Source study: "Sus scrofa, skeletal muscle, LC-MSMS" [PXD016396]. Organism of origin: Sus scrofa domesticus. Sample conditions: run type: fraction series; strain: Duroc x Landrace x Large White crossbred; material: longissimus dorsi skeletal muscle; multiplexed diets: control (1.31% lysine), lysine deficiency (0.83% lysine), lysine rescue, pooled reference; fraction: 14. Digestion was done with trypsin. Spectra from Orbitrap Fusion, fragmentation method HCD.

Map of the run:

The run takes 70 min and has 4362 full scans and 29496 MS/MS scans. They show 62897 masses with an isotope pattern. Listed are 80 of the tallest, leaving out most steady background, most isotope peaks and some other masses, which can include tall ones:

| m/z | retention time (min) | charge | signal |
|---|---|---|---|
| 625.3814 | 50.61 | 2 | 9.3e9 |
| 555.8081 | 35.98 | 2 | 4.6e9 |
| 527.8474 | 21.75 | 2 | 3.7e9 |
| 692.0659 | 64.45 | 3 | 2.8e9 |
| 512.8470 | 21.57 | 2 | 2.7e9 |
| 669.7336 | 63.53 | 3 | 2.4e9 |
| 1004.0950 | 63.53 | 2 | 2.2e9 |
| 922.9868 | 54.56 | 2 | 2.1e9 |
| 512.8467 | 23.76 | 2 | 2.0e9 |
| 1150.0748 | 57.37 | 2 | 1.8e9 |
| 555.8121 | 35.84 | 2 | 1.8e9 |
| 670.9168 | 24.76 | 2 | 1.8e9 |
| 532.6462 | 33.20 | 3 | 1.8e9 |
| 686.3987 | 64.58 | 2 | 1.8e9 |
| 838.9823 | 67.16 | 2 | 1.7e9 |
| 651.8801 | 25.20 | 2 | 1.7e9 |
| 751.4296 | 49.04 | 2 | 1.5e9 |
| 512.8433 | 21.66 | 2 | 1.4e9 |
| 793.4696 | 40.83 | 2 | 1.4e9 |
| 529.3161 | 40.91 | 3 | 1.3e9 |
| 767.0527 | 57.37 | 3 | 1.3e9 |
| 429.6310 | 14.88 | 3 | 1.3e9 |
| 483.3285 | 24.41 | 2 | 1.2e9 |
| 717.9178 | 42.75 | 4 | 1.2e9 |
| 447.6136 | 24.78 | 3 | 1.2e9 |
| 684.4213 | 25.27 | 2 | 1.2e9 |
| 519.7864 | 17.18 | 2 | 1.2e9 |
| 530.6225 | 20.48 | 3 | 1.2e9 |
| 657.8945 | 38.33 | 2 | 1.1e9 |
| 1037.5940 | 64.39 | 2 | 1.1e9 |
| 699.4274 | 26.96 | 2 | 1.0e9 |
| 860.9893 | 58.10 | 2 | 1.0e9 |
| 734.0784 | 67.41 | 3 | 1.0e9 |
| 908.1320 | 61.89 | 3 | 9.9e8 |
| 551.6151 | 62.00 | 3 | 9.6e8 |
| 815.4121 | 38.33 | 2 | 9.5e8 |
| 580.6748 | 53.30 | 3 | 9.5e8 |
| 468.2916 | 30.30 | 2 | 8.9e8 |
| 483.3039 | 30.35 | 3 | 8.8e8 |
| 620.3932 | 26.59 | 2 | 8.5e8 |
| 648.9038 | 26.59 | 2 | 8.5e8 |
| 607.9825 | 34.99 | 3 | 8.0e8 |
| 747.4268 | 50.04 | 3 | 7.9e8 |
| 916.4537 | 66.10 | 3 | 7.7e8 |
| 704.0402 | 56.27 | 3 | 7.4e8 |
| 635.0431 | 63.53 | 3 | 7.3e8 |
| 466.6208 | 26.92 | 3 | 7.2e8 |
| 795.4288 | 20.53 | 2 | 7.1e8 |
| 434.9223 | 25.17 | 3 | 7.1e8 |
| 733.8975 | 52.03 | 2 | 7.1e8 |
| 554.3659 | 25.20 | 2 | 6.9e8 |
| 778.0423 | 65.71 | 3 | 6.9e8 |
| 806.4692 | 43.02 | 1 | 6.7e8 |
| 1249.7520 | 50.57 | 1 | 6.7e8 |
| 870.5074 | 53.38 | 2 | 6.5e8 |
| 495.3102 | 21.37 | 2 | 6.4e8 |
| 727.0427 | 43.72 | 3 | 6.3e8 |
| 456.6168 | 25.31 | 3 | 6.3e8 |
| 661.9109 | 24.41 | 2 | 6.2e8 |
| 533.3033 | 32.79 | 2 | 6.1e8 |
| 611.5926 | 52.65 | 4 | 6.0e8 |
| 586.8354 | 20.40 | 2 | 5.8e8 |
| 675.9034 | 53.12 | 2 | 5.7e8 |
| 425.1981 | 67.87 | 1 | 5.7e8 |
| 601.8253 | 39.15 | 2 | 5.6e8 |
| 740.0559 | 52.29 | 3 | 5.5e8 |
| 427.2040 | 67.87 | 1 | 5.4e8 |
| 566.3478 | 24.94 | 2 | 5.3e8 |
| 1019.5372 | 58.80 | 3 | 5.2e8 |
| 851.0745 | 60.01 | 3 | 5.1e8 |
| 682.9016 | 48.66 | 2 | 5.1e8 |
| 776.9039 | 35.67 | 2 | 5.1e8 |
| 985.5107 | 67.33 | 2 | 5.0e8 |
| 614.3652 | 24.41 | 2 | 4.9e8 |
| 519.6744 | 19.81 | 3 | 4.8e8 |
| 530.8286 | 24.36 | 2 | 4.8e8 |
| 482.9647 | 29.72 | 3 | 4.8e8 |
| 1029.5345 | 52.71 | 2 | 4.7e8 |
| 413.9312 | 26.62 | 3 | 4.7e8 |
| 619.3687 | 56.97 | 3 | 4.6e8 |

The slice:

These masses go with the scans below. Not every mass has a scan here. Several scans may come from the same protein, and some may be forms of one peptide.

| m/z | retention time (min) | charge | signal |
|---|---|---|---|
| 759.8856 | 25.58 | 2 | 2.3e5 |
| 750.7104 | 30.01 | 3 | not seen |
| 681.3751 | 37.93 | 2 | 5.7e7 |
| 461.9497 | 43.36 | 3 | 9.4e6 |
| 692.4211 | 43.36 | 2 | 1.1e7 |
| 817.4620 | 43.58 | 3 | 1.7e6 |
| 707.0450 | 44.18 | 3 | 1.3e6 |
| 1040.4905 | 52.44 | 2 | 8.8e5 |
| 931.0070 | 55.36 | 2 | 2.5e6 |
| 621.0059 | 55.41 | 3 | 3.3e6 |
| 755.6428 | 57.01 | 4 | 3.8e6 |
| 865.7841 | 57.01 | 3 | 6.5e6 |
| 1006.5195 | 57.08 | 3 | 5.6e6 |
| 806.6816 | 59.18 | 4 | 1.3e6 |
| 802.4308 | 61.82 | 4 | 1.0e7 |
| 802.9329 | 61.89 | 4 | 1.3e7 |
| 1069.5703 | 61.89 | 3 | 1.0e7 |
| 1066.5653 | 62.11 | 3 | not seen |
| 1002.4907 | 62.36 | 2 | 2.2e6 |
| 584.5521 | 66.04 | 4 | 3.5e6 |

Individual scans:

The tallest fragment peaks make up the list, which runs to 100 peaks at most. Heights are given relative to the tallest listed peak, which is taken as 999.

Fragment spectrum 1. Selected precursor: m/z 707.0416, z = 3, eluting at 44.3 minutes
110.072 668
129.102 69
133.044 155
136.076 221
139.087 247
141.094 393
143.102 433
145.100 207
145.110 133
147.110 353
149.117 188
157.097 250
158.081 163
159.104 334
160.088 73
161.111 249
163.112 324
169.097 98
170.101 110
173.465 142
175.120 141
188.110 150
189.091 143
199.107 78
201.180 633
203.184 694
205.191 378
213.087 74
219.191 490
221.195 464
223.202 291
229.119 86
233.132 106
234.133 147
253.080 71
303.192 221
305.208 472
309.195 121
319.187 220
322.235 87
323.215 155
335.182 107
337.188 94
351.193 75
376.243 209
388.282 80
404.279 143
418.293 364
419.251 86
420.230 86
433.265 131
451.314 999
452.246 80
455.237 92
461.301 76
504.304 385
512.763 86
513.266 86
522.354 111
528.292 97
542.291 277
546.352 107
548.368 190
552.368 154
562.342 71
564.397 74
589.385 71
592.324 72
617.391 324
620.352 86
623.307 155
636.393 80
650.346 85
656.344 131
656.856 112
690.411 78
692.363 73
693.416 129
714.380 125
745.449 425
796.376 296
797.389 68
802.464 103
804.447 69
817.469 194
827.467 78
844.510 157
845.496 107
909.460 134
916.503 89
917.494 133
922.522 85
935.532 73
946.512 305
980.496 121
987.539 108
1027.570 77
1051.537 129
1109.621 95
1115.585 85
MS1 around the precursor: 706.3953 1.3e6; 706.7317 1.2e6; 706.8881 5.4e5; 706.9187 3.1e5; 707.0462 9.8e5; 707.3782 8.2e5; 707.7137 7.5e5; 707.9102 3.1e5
Peaks accounted for:
- 451.314: y_1
- 552.368: y_2
- 802.464: y_4
- 917.494: y_5
- 1115.585: y_7
- 376.243: b_1
- 433.265: b_2
- 504.304: b_3
- 617.391: b_4
- 745.449: b_5
- 844.510: b_6
- 987.539: b_7-NH3
- 133.044: immonium C(cam)
- 136.076: immonium Y
Top candidate: [+304.2054]-AGALQVC[+57.0215]PTDSYTK[+304.2054]
How sure: 99%
From: Talin 2 (TLN2, A0A8D1AWZ4)

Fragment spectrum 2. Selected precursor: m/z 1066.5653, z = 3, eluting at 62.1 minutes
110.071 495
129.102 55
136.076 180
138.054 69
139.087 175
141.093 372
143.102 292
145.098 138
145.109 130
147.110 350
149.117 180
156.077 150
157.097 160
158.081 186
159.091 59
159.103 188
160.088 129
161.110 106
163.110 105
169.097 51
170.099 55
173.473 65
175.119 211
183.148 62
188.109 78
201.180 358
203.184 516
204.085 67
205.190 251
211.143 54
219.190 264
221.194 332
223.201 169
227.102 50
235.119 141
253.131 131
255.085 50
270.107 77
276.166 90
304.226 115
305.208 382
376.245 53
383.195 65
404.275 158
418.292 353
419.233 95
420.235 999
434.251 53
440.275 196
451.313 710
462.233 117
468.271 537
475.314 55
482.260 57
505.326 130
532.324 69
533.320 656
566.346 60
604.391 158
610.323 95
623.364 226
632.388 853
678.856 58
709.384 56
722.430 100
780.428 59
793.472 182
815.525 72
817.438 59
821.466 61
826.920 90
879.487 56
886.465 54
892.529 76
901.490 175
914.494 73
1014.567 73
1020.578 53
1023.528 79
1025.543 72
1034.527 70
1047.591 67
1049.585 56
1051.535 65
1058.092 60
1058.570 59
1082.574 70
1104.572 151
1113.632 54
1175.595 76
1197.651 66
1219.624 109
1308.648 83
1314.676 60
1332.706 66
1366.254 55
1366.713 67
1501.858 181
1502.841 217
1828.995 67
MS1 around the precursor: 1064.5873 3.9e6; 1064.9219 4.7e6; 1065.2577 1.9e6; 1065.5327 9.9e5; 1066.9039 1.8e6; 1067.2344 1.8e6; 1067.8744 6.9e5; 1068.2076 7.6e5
Peaks accounted for:
- 175.119: y_1
- 276.166: y_2
- 462.233: y_4
- 817.438: y_7
- 1104.572: y_9
- 1332.706: y_11
- 468.271: b_1
- 1047.591: b_13^2
- 1314.676: y_11-H2O
- 440.275: a_1
- 136.076: immonium Y
- 159.091: immonium W
Top candidate: [+304.2054]-YPALTK[+304.2054]PENQDIDWTLLEGETR
How sure: 40%
Close rivals: other, probability 60%
From: Plastin-3 (PLS3, A0A4X1V9E1), if the peptide is right

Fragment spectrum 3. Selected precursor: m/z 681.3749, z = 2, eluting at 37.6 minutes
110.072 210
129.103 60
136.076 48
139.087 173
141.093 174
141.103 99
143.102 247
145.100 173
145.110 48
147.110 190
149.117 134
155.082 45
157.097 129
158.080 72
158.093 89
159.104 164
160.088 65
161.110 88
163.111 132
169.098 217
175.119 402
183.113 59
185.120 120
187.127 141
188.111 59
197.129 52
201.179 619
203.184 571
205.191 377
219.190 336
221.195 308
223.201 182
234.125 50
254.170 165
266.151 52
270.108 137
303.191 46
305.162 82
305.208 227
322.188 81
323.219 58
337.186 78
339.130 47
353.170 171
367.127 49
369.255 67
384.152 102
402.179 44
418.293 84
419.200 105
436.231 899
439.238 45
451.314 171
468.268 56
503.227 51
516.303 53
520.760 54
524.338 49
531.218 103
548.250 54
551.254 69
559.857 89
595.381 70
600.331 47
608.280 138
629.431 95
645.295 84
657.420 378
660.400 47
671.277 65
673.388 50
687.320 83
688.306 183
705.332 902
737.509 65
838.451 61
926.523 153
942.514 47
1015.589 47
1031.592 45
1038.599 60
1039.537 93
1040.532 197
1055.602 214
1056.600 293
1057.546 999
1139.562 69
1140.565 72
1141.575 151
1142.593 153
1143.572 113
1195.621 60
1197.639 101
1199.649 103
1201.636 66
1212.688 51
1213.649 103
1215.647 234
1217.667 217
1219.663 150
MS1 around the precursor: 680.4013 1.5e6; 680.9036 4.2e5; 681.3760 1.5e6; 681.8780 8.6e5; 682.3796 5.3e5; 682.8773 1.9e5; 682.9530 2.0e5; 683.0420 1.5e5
Peaks accounted for: none
Top candidate: no peptide assigned

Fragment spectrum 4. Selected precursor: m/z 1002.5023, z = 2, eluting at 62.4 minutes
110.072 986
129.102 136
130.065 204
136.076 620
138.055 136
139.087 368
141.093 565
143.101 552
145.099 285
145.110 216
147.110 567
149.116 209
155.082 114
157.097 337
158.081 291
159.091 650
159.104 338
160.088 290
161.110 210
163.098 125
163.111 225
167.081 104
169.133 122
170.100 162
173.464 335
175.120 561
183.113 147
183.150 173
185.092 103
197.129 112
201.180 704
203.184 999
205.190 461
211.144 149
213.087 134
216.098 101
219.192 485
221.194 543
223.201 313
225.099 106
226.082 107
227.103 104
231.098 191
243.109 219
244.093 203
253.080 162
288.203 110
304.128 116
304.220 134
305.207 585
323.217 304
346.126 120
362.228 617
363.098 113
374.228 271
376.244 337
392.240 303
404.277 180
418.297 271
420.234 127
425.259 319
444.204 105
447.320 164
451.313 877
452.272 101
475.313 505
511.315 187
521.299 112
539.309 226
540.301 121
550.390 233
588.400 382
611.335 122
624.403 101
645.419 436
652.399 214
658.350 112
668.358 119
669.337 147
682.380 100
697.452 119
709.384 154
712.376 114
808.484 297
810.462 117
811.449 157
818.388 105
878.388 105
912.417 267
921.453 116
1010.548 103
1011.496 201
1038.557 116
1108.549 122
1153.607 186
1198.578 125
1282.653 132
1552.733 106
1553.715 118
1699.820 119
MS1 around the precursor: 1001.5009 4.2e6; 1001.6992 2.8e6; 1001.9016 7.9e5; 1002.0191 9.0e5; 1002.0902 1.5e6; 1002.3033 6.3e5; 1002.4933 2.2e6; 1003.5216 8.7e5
Peaks accounted for:
- 175.120: y_1
- 658.350: y_6
- 818.388: y_7
- 1552.733: y_13
- 452.272: b_1
- 539.309: b_2
- 668.358: b_3
- 521.299: b_2-H2O
- 511.315: a_2
- 136.076: immonium Y
Top candidate: [+304.2054]-FSEYLLEC[+57.0215]PSAEVR
How sure: 90%
From: ubiquitinyl hydrolase 1 (USP9X, A0A0B8RS61)

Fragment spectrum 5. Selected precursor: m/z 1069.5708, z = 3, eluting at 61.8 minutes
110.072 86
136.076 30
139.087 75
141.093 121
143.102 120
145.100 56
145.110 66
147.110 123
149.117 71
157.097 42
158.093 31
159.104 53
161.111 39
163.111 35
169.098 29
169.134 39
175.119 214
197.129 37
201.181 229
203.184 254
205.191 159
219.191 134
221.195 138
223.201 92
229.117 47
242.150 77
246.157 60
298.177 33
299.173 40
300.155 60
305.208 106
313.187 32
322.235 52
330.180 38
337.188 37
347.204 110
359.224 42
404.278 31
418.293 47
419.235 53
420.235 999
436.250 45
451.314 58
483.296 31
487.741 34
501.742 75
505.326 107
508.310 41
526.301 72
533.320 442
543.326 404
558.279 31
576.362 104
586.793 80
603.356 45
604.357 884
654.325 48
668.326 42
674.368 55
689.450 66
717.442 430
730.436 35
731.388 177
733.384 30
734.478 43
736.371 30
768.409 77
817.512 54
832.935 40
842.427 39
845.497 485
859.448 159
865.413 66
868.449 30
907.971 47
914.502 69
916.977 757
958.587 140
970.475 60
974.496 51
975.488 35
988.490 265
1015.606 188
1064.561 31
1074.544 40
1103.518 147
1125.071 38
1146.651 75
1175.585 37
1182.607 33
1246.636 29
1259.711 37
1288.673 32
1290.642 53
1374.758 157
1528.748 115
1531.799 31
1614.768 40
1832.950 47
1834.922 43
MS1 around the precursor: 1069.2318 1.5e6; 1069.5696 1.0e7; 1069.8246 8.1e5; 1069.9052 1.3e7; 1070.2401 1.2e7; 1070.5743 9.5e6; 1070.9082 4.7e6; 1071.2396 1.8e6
Peaks accounted for:
- 175.119: y_1
- 246.157: y_2
- 347.204: y_3
- 543.326: y_5
- 674.368: y_6
- 731.388: y_7
- 859.448: y_8
- 988.490: y_9
- 1103.518: y_10
- 768.409: y_11^2
- 832.935: y_12^2
- 868.449: y_13^2
- 1832.950: y_14
- 916.977: y_14^2
- 974.496: y_15^2
- 1125.071: y_18^2
- 420.235: b_1
- 533.320: b_2
- 604.357: b_3
- 717.442: b_4
- 845.497: b_5
- 958.587: b_6
- 1015.606: b_7
- 1146.651: b_8
- 1374.758: b_10
- 158.093: y_1-NH3
- 330.180: y_3-NH3
- 526.301: y_5-NH3
- 842.427: y_8-NH3
- 970.475: y_9-H2O
- 907.971: y_14-H2O^2
- 505.326: a_2
- 576.362: a_3
- 689.450: a_4
- 817.512: a_5
- 169.098: int. PA
- 169.134: int. PV-CO
- 197.129: int. PV
- 229.117: int. LD
- 242.150: int. IQ
- 298.177: int. PVT
- 299.173: int. QLG
- 313.187: int. AIQ
- 730.436: int. PAEK[+304.2054]
Top candidate: [+304.2054]-DLAIQLGMLDPAEK[+304.2054]DEQGMPVTAR
How sure: 99%
From: Peroxiredoxin-6 (PRDX6, Q9TSX9)

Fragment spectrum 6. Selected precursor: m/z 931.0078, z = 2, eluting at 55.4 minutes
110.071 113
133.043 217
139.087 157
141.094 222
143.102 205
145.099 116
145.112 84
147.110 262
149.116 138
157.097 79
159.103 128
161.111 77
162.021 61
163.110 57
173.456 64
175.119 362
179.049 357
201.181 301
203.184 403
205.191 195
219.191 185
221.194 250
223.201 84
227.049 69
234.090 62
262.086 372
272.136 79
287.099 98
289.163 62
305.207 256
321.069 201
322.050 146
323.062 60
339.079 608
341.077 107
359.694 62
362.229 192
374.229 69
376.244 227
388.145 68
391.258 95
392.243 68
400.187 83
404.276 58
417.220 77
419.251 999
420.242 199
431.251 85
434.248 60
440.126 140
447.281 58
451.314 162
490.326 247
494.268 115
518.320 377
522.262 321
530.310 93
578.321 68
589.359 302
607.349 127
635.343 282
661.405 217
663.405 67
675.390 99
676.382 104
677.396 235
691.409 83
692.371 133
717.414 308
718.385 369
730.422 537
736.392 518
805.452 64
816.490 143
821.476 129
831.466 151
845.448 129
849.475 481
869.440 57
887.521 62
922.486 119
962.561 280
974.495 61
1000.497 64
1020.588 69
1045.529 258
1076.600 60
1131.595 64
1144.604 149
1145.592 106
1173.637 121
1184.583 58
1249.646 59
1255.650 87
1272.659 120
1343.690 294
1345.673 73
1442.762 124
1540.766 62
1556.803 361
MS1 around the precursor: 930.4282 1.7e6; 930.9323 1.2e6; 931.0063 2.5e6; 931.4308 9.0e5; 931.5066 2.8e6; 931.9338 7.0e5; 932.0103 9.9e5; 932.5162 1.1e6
Peaks accounted for:
- 175.119: y_1
- 289.163: y_2
- 417.220: y_3
- 530.310: y_4
- 730.422: y_6
- 845.448: y_7
- 974.495: y_8
- 1045.529: y_9
- 1144.604: y_10
- 1272.659: y_11
- 1343.690: y_12
- 1442.762: y_13
- 419.251: b_1
- 518.320: b_2
- 589.359: b_3
- 717.414: b_4
- 816.490: b_5
- 887.521: b_6
- 1131.595: b_8
- 272.136: y_2-NH3
- 400.187: y_3-NH3
- 391.258: a_1
- 490.326: a_2
- 922.486: p-NH3^2
Top candidate: [+304.2054]-NVAQVAEDTVLQNR
How sure: 99%
From: Talin 2 (TLN2, A0A8D1AWZ4)

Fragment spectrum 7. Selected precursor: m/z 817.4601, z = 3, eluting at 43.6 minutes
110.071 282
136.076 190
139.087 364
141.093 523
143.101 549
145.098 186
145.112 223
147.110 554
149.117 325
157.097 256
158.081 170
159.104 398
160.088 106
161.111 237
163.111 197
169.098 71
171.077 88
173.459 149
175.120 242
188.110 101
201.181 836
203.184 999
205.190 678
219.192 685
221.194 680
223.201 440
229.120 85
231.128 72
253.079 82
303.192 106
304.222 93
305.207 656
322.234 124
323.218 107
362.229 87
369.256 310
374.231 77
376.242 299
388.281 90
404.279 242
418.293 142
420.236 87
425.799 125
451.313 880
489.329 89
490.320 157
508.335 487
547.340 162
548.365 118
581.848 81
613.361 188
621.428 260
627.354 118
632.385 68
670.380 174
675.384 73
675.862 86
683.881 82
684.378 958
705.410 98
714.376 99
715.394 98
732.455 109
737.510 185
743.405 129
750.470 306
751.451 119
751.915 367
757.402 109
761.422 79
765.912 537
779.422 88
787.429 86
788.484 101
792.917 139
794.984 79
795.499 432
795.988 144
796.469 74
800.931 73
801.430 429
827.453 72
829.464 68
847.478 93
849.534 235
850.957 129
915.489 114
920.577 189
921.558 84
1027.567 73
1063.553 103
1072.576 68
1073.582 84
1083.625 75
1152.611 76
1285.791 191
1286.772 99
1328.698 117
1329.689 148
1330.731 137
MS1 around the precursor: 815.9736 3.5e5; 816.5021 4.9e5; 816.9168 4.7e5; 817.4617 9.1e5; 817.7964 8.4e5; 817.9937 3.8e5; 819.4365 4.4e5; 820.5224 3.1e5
Peaks accounted for:
- 451.313: y_1
- 508.335: y_2
- 621.428: y_3
- 750.470: y_4
- 849.534: y_5
- 920.577: y_6
- 1083.625: y_7
- 737.510: b_1
- 369.256: b_1^2
- 425.799: b_2^2
- 490.320: b_3^2
- 547.340: b_4^2
- 627.354: b_5^2
- 684.378: b_6^2
- 765.912: b_7^2
- 801.430: b_8^2
- 850.957: b_9^2
- 915.489: b_10^2
- 732.455: y_4-H2O
- 675.384: b_6-H2O^2
- 675.862: b_6-NH3^2
- 757.402: b_7-NH3^2
- 792.917: b_8-NH3^2
- 136.076: immonium Y
Top candidate: [+304.2054]-K[+304.2054]LENC[+57.0215]NYAVELGK[+304.2054]
How sure: 95%
From: Plastin-3 (PLS3, A0A4X1V9E1)

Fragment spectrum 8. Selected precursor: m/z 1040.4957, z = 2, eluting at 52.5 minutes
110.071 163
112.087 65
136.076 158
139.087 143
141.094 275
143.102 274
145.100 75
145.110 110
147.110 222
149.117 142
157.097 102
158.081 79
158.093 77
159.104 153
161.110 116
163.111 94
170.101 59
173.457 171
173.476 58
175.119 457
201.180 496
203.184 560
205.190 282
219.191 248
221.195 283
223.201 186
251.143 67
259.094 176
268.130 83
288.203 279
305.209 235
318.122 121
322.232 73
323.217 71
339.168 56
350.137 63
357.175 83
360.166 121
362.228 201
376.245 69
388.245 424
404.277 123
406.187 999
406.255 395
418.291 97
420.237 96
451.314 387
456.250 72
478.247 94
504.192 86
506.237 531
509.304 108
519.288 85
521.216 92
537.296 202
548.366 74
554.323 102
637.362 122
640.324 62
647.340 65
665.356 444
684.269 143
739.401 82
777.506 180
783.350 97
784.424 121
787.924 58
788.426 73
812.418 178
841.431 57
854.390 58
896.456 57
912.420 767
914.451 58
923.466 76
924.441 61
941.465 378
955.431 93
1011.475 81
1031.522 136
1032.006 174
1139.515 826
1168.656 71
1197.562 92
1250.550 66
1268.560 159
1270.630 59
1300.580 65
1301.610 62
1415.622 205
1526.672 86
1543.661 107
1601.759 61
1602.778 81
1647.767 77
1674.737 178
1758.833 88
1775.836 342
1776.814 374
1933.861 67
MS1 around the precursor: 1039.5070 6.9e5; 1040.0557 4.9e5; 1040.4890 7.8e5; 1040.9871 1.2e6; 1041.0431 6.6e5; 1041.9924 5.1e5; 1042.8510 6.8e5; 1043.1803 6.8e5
Peaks accounted for:
- 175.119: y_1
- 406.187: y_3
- 521.216: y_4
- 684.269: y_5
- 783.350: y_6
- 854.390: y_7
- 955.431: y_8
- 1139.515: y_10
- 1268.560: y_11
- 1415.622: y_12
- 1543.661: y_13
- 1674.737: y_14
- 406.255: b_1
- 537.296: b_2
- 665.356: b_3
- 812.418: b_4
- 941.465: b_5
- 158.093: y_1-NH3
- 318.122: y_2-NH3
- 504.192: y_4-NH3
- 1250.550: y_11-H2O
- 1526.672: y_13-NH3
- 519.288: b_2-H2O
- 647.340: b_3-H2O
- 923.466: b_5-H2O
- 924.441: b_5-NH3
- 509.304: a_2
- 637.362: a_3
- 350.137: int. YDA
- 357.175: int. PSTA
- 112.087: immonium R-NH3
- 136.076: immonium Y
Top candidate: [+304.2054]-TMQFEPSTAVYDAC[+57.0215]R
How sure: 99%
From: Talin 2 (TLN2, A0A8D1AWZ4)

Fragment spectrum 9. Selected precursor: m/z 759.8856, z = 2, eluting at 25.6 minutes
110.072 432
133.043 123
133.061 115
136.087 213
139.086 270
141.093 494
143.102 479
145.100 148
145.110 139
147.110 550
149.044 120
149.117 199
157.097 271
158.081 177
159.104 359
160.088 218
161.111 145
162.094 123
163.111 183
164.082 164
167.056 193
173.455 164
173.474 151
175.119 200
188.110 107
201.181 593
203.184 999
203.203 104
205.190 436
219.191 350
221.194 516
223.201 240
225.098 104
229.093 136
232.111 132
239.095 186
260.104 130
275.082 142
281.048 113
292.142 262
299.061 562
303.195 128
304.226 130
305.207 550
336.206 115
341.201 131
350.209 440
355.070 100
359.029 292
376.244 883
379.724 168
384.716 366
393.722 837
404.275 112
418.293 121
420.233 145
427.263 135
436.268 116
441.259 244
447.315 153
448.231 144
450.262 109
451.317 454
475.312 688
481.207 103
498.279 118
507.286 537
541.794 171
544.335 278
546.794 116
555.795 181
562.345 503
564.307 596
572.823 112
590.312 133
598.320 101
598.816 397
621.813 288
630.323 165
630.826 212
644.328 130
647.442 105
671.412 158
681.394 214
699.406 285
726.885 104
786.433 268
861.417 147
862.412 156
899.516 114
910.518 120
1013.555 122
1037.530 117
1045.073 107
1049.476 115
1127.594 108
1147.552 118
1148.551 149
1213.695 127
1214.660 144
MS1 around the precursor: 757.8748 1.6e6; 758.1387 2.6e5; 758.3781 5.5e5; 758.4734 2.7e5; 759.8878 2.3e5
Peaks accounted for:
- 133.061: y_1
- 376.244: b_1
- 475.312: b_2
- 562.345: b_3
- 699.406: b_4
- 786.433: b_5
- 393.722: b_5^2
- 899.516: b_6
- 450.262: b_6^2
- 1013.555: b_7
- 507.286: b_7^2
- 1127.594: b_8
- 564.307: b_8^2
- 644.328: b_9^2
- 544.335: b_3-H2O
- 681.394: b_4-H2O
- 384.716: b_5-H2O^2
- 441.259: b_6-H2O^2
- 498.279: b_7-H2O^2
- 555.795: b_8-NH3^2
- 447.315: a_2
- 671.412: a_4
- 110.072: immonium H
- 133.043: immonium C(cam)
- 305.207: whole tag
Top candidate: [+304.2054]-AVSHSLNNC[+57.0215]VN
How sure: 99%
From: Talin 2 (TLN2, A0A8D1AWZ4)

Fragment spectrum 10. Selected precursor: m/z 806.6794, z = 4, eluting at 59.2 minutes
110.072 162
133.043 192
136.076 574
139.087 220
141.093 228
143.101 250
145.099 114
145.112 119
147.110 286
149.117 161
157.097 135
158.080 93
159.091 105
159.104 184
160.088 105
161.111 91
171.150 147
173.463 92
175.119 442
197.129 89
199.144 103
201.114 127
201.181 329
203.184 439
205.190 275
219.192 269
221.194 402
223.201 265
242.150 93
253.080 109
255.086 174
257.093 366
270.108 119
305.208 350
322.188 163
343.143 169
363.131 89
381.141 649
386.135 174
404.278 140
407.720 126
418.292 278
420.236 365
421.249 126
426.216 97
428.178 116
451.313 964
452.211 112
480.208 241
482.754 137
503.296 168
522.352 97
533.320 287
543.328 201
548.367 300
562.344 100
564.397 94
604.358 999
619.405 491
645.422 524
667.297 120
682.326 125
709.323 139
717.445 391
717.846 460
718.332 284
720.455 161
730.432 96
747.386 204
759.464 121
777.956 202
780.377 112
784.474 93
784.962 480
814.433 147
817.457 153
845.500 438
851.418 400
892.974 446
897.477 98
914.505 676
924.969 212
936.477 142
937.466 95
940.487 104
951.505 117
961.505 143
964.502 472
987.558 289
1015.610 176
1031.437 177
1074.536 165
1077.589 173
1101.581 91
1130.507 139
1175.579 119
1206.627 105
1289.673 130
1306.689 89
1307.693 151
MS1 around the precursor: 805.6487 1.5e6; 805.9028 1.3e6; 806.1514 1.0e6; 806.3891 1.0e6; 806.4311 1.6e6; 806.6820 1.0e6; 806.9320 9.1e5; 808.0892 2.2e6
Peaks accounted for:
- 175.119: y_1
- 543.328: y_5
- 747.386: y_7
- 924.969: y_14^2
- 897.477: y_22^3
- 420.236: b_1
- 533.320: b_2
- 604.358: b_3
- 717.445: b_4
- 845.500: b_5
- 1015.610: b_7
- 940.487: y_9-CH4SO
- 892.974: y_14-CH4SO^2
- 1101.581: b_15-NH3^2
Top candidate: [+304.2054]-DLAIQLGMLDPAEK[+304.2054]DEQGM[+15.9949]PVTAR at M+1
How sure: 85%
Close rivals: other, probability 15%
From: Peroxiredoxin-6 (PRDX6, Q9TSX9)

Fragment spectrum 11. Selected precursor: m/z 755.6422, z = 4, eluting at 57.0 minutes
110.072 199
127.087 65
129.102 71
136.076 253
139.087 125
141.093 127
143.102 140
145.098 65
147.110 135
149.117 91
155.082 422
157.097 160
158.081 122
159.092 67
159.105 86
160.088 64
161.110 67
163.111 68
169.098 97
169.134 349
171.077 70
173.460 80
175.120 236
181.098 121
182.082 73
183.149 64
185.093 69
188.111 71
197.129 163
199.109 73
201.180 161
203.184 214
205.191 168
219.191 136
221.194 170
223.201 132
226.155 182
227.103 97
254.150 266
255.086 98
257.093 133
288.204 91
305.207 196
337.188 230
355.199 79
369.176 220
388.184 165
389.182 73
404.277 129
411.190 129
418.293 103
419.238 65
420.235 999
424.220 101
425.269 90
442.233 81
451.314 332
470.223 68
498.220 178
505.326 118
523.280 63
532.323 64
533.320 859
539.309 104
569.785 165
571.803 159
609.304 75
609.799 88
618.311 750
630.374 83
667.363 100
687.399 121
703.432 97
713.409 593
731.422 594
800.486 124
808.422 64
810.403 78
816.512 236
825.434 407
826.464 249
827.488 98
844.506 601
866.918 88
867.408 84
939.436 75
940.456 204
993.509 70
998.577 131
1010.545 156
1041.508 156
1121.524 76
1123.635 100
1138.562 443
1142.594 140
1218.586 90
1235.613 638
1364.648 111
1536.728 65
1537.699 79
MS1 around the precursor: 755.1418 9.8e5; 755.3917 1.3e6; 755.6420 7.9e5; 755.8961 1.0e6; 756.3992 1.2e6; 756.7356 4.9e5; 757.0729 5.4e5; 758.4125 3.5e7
Peaks accounted for:
- 175.120: y_1
- 288.204: y_2
- 425.269: y_3
- 539.309: y_4
- 667.363: y_5
- 825.434: y_7
- 940.456: y_8
- 1041.508: y_9
- 1138.562: y_10
- 569.785: y_10^2
- 1235.613: y_11
- 618.311: y_11^2
- 1364.648: y_12
- 1536.728: y_14
- 866.918: y_16^2
- 420.235: b_1
- 533.320: b_2
- 630.374: b_3
- 731.422: b_4
- 844.506: b_5
- 998.577: b_7
- 808.422: y_7-NH3
- 1121.524: y_10-NH3
- 1218.586: y_11-NH3
- 609.304: y_11-H2O^2
- 609.799: y_11-NH3^2
- 713.409: b_4-H2O
- 505.326: a_2
- 703.432: a_4
- 816.512: a_5
- 127.087: int. PG-CO
- 129.102: int. GV-CO
- 155.082: int. PG
- 157.097: int. GV
- 169.134: int. PV-CO
- 181.098: int. PT-H2O
- 185.093: int. SP
- 197.129: int. PV
- 199.109: int. PT
- 227.103: int. EP
- 254.150: int. PGV
- 355.199: int. PGVT
- 369.176: int. PVGD
- 411.190: int. PPTD
- 442.233: int. PGVTS
- 498.220: int. PVGDE
- 110.072: immonium H
Top candidate: [+304.2054]-DLPTIPGVTSPVGDEPPTDASQNHLR at M+2
How sure: 99%
From: Eukaryotic translation initiation factor 4E binding protein 1 (A0A8D1MH37)

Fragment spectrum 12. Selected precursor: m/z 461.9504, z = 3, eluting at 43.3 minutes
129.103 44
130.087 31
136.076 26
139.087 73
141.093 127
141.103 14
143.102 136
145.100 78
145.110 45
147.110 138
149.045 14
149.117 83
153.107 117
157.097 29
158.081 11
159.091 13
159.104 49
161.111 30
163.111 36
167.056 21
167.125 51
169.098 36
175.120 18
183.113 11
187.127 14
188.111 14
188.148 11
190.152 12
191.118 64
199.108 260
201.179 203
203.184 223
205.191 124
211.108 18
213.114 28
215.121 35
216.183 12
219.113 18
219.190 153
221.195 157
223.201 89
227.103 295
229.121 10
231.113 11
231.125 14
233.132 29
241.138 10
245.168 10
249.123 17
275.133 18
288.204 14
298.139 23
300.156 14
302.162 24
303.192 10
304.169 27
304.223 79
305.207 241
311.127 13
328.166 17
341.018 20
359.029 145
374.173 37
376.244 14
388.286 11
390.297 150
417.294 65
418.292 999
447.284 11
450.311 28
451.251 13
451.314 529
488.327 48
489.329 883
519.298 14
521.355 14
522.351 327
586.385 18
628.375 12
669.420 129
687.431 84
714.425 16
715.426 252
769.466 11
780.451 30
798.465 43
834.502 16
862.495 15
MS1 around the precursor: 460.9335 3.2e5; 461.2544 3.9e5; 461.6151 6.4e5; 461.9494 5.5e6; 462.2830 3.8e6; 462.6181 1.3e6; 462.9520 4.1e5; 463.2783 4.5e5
Peaks accounted for:
- 451.314: y_1
- 522.351: y_2
- 669.420: y_3
- 798.465: y_4
- 418.292: b_1
- 489.329: b_2
- 586.385: b_3
- 715.426: b_4
- 862.495: b_5
- 780.451: y_4-H2O
- 390.297: a_1
- 687.431: a_4
- 834.502: a_5
- 141.103: int. AP-CO
- 169.098: int. AP
- 191.118: int. FA-CO
- 199.108: int. PE-CO
- 219.113: int. FA
- 227.103: int. PE
- 298.139: int. APE
Top candidate: [+304.2054]-LAPEFAK[+304.2054]
How sure: 99%
From: Peroxiredoxin-6 (PRDX6, Q9TSX9)

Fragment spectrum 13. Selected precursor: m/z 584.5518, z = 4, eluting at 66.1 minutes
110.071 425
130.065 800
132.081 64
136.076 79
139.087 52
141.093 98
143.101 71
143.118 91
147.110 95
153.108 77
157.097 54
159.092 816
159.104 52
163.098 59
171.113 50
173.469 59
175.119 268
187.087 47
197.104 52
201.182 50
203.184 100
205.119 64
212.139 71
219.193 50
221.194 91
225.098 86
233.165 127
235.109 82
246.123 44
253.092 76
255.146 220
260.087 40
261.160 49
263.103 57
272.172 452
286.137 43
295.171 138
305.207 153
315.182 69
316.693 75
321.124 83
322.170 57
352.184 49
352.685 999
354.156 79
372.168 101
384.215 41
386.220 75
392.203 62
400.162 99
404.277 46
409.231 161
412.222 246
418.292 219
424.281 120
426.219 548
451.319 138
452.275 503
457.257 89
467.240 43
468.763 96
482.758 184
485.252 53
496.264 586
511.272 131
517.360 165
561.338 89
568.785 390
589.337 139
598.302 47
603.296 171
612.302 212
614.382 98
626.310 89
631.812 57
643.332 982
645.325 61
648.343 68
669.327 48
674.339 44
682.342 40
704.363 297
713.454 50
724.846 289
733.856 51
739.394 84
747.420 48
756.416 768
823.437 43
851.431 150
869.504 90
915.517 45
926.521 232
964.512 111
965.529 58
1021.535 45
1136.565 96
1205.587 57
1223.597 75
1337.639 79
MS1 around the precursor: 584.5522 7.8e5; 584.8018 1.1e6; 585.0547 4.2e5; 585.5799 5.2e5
Peaks accounted for:
- 175.119: y_1
- 272.172: y_2
- 409.231: y_3
- 205.119: y_3^2
- 496.264: y_4
- 643.332: y_5
- 322.170: y_5^2
- 756.416: y_6
- 869.504: y_7
- 926.521: y_8
- 452.275: b_1
- 589.337: b_2
- 295.171: b_2^2
- 704.363: b_3
- 352.685: b_3^2
- 851.431: b_4
- 426.219: b_4^2
- 964.512: b_5
- 482.758: b_5^2
- 1021.535: b_6
- 511.272: b_6^2
- 1136.565: b_7
- 568.785: b_7^2
- 1223.597: b_8
- 612.302: b_8^2
- 733.856: b_10^2
- 255.146: y_2-NH3
- 392.203: y_3-NH3
- 626.310: y_5-NH3
- 739.394: y_6-NH3
- 1205.587: b_8-H2O
- 603.296: b_8-H2O^2
- 724.846: b_10-H2O^2
- 424.281: a_1
- 561.338: a_2
- 823.437: a_4
- 143.118: int. LG-CO
- 171.113: int. LG
- 197.104: int. SH-CO
- 225.098: int. SH
- 233.165: int. FL-CO
- 253.092: int. HD
- 260.087: int. GDS
- 261.160: int. FL
- 263.103: int. DF
- 286.137: int. LGD
- 354.156: int. FSH-H2O
- 372.168: int. FSH
- 400.162: int. HDF
- 485.252: int. LFSH
- 110.071: immonium H
- 159.092: immonium W
Top candidate: [+304.2054]-FHDFLGDSWGILFSHPR
How sure: 99%
From: Peroxiredoxin-6 (PRDX6, Q9TSX9)

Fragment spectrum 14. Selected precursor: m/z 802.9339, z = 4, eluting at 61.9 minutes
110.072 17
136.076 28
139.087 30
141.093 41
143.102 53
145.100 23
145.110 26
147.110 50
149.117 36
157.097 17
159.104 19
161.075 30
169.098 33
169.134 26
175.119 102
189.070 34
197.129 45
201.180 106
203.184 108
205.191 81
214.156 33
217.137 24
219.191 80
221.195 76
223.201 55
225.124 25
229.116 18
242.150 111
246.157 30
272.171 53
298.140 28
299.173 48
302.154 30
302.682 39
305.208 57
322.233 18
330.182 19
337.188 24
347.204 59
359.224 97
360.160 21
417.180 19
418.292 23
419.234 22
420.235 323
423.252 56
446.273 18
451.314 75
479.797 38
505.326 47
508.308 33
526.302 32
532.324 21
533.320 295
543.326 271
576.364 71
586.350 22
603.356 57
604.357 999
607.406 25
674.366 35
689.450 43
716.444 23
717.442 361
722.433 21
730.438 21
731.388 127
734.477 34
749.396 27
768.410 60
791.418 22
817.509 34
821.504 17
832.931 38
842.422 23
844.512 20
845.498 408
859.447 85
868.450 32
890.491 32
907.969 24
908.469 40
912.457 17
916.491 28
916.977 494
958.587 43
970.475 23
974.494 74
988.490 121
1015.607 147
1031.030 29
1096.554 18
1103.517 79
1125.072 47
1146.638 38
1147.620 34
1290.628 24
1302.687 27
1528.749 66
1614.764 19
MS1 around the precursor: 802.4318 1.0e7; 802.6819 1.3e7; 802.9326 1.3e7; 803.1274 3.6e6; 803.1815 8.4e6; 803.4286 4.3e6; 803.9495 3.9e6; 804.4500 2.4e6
Peaks accounted for:
- 175.119: y_1
- 246.157: y_2
- 347.204: y_3
- 446.273: y_4
- 543.326: y_5
- 674.366: y_6
- 731.388: y_7
- 859.447: y_8
- 988.490: y_9
- 1103.517: y_10
- 768.410: y_11^2
- 832.931: y_12^2
- 868.450: y_13^2
- 916.977: y_14^2
- 974.494: y_15^2
- 1031.030: y_16^2
- 1096.554: y_17^2
- 1125.072: y_18^2
- 420.235: b_1
- 533.320: b_2
- 604.357: b_3
- 717.442: b_4
- 845.498: b_5
- 958.587: b_6
- 1015.607: b_7
- 1146.638: b_8
- 330.182: y_3-NH3
- 526.302: y_5-NH3
- 842.422: y_8-NH3
- 970.475: y_9-H2O
- 907.969: y_14-H2O^2
- 908.469: y_14-NH3^2
- 586.350: b_3-H2O
- 505.326: a_2
- 576.364: a_3
- 689.450: a_4
- 817.509: a_5
- 161.075: int. GM-CO
- 169.098: int. PA
- 169.134: int. PV-CO
- 189.070: int. GM
- 197.129: int. PV
- 214.156: int. IQ-CO
- 229.116: int. LD
- 242.150: int. IQ
- 298.140: int. PAE
- 299.173: int. QLG
- 302.154: int. LGM
- 360.160: int. MLD
- 417.180: int. GMLD
- 730.438: int. PAEK[+304.2054]
Top candidate: [+304.2054]-DLAIQLGMLDPAEK[+304.2054]DEQGMPVTAR at M+2
How sure: 99%
From: Peroxiredoxin-6 (PRDX6, Q9TSX9)

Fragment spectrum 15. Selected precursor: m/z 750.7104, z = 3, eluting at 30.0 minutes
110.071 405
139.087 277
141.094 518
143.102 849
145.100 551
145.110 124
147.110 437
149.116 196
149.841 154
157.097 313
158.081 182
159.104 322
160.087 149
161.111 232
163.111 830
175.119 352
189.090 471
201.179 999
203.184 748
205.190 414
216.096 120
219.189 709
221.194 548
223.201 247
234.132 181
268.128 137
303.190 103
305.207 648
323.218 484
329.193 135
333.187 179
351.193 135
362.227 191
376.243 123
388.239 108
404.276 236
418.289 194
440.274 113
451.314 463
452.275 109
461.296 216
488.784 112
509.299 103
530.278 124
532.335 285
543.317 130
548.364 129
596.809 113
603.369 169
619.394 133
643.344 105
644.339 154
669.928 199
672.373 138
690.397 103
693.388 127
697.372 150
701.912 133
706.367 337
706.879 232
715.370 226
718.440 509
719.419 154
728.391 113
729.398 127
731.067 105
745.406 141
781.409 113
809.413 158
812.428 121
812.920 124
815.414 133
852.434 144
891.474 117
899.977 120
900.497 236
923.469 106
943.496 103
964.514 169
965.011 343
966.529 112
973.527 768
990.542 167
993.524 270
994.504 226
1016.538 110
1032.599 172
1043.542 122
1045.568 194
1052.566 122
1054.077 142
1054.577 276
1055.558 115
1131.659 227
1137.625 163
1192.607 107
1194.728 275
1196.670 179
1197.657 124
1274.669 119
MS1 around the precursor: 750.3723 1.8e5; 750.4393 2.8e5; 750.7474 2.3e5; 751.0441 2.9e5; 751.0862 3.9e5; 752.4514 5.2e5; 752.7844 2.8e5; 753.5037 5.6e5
Peaks accounted for: none
Top candidate: none found

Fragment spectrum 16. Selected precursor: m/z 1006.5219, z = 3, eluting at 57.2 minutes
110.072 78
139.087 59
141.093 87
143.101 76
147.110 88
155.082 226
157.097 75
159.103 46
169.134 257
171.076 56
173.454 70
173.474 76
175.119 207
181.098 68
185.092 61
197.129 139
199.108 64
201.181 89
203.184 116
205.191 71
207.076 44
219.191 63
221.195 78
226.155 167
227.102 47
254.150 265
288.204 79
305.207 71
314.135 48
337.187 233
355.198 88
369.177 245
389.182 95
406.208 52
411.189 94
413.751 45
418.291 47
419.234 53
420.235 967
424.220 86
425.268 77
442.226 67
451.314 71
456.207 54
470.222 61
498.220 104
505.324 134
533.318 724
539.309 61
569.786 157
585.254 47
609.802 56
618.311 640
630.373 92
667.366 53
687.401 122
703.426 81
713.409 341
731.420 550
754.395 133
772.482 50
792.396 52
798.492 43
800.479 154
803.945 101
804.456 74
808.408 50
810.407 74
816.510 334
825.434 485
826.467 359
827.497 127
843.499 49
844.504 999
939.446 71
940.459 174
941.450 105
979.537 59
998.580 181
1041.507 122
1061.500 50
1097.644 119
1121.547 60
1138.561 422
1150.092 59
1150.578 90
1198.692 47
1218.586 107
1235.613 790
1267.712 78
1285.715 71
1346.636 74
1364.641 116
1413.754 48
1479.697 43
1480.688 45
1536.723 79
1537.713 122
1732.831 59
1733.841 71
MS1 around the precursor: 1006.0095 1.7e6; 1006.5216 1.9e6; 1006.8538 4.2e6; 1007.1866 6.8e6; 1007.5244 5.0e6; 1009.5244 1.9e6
Peaks accounted for:
- 175.119: y_1
- 288.204: y_2
- 425.268: y_3
- 539.309: y_4
- 667.366: y_5
- 754.395: y_6
- 825.434: y_7
- 940.459: y_8
- 1041.507: y_9
- 1138.561: y_10
- 569.786: y_10^2
- 1235.613: y_11
- 618.311: y_11^2
- 1364.641: y_12
- 1479.697: y_13
- 1536.723: y_14
- 1732.831: y_16
- 420.235: b_1
- 533.318: b_2
- 630.373: b_3
- 731.420: b_4
- 844.504: b_5
- 998.580: b_7
- 1097.644: b_8
- 1198.692: b_9
- 1285.715: b_10
- 808.408: y_7-NH3
- 1121.547: y_10-NH3
- 1218.586: y_11-NH3
- 609.802: y_11-NH3^2
- 1346.636: y_12-H2O
- 713.409: b_4-H2O
- 1267.712: b_10-H2O
- 505.324: a_2
- 703.426: a_4
- 816.510: a_5
- 155.082: int. PG
- 157.097: int. GV
- 169.134: int. PV-CO
- 181.098: int. PT-H2O
- 185.092: int. SP
- 197.129: int. PV
- 199.108: int. PT
- 227.102: int. EP
- 254.150: int. PGV
- 314.135: int. PTD
- 355.198: int. PGVT
- 369.177: int. PVGD
- 411.189: int. PPTD
- 442.226: int. PGVTS
- 498.220: int. PVGDE
- 110.072: immonium H
- 1480.688: y_13 13C
- 1537.713: y_14 13C
- 1733.841: y_16 13C
Top candidate: [+304.2054]-DLPTIPGVTSPVGDEPPTDASQNHLR
How sure: 99%
From: Eukaryotic translation initiation factor 4E binding protein 1 (A0A8D1MH37)

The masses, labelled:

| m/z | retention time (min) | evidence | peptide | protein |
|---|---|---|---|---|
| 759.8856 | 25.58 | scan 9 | [+304.2054]-AVSHSLNNC[+57.0215]VN | TLN2 |
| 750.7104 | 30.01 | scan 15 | unknown | - |
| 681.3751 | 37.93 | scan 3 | unknown | - |
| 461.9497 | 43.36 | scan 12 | [+304.2054]-LAPEFAK[+304.2054] | PRDX6 |
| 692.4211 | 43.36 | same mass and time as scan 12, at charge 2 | [+304.2054]-LAPEFAK[+304.2054] | PRDX6 |
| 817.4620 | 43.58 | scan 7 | [+304.2054]-K[+304.2054]LENC[+57.0215]NYAVELGK[+304.2054] | PLS3 |
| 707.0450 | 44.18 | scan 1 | [+304.2054]-AGALQVC[+57.0215]PTDSYTK[+304.2054] | TLN2 |
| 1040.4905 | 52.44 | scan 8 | [+304.2054]-TMQFEPSTAVYDAC[+57.0215]R | TLN2 |
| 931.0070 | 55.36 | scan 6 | [+304.2054]-NVAQVAEDTVLQNR | TLN2 |
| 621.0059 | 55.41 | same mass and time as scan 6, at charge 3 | [+304.2054]-NVAQVAEDTVLQNR | TLN2 |
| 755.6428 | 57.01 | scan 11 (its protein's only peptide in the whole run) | [+304.2054]-DLPTIPGVTSPVGDEPPTDASQNHLR at M+2 | Eukaryotic translation initiation factor 4E binding protein 1 (A0A8D1MH37) (rests on one peptide) |
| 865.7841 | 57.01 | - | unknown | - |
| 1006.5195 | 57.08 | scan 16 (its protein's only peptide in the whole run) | [+304.2054]-DLPTIPGVTSPVGDEPPTDASQNHLR | Eukaryotic translation initiation factor 4E binding protein 1 (A0A8D1MH37) (rests on one peptide) |
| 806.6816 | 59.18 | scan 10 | [+304.2054]-DLAIQLGMLDPAEK[+304.2054]DEQGM[+15.9949]PVTAR at M+1 | PRDX6 |
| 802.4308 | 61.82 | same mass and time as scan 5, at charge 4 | [+304.2054]-DLAIQLGMLDPAEK[+304.2054]DEQGMPVTAR | PRDX6 |
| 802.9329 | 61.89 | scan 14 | [+304.2054]-DLAIQLGMLDPAEK[+304.2054]DEQGMPVTAR at M+2 | PRDX6 |
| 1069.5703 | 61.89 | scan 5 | [+304.2054]-DLAIQLGMLDPAEK[+304.2054]DEQGMPVTAR | PRDX6 |
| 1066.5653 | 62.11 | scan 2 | [+304.2054]-YPALTK[+304.2054]PENQDIDWTLLEGETR (only a guess) | PLS3, if the peptide is right |
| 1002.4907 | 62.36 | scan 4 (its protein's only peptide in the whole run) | [+304.2054]-FSEYLLEC[+57.0215]PSAEVR | USP9X (rests on one peptide) |
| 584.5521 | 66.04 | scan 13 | [+304.2054]-FHDFLGDSWGILFSHPR | PRDX6 |

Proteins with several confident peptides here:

- Scans 1, 6, 8 and 9: 4 peptides of Talin 2 (TLN2, A0A8D1AWZ4). These scans cover residues 18-32, 691-704, 1193-1203 and 1935-1948 of its 2542 residues.
- Scans 5, 10, 12, 13 and 14: 3 peptides of Peroxiredoxin-6 (PRDX6, Q9TSX9). These scans cover residues 25-41, 57-63 and 109-132 of its 224 residues.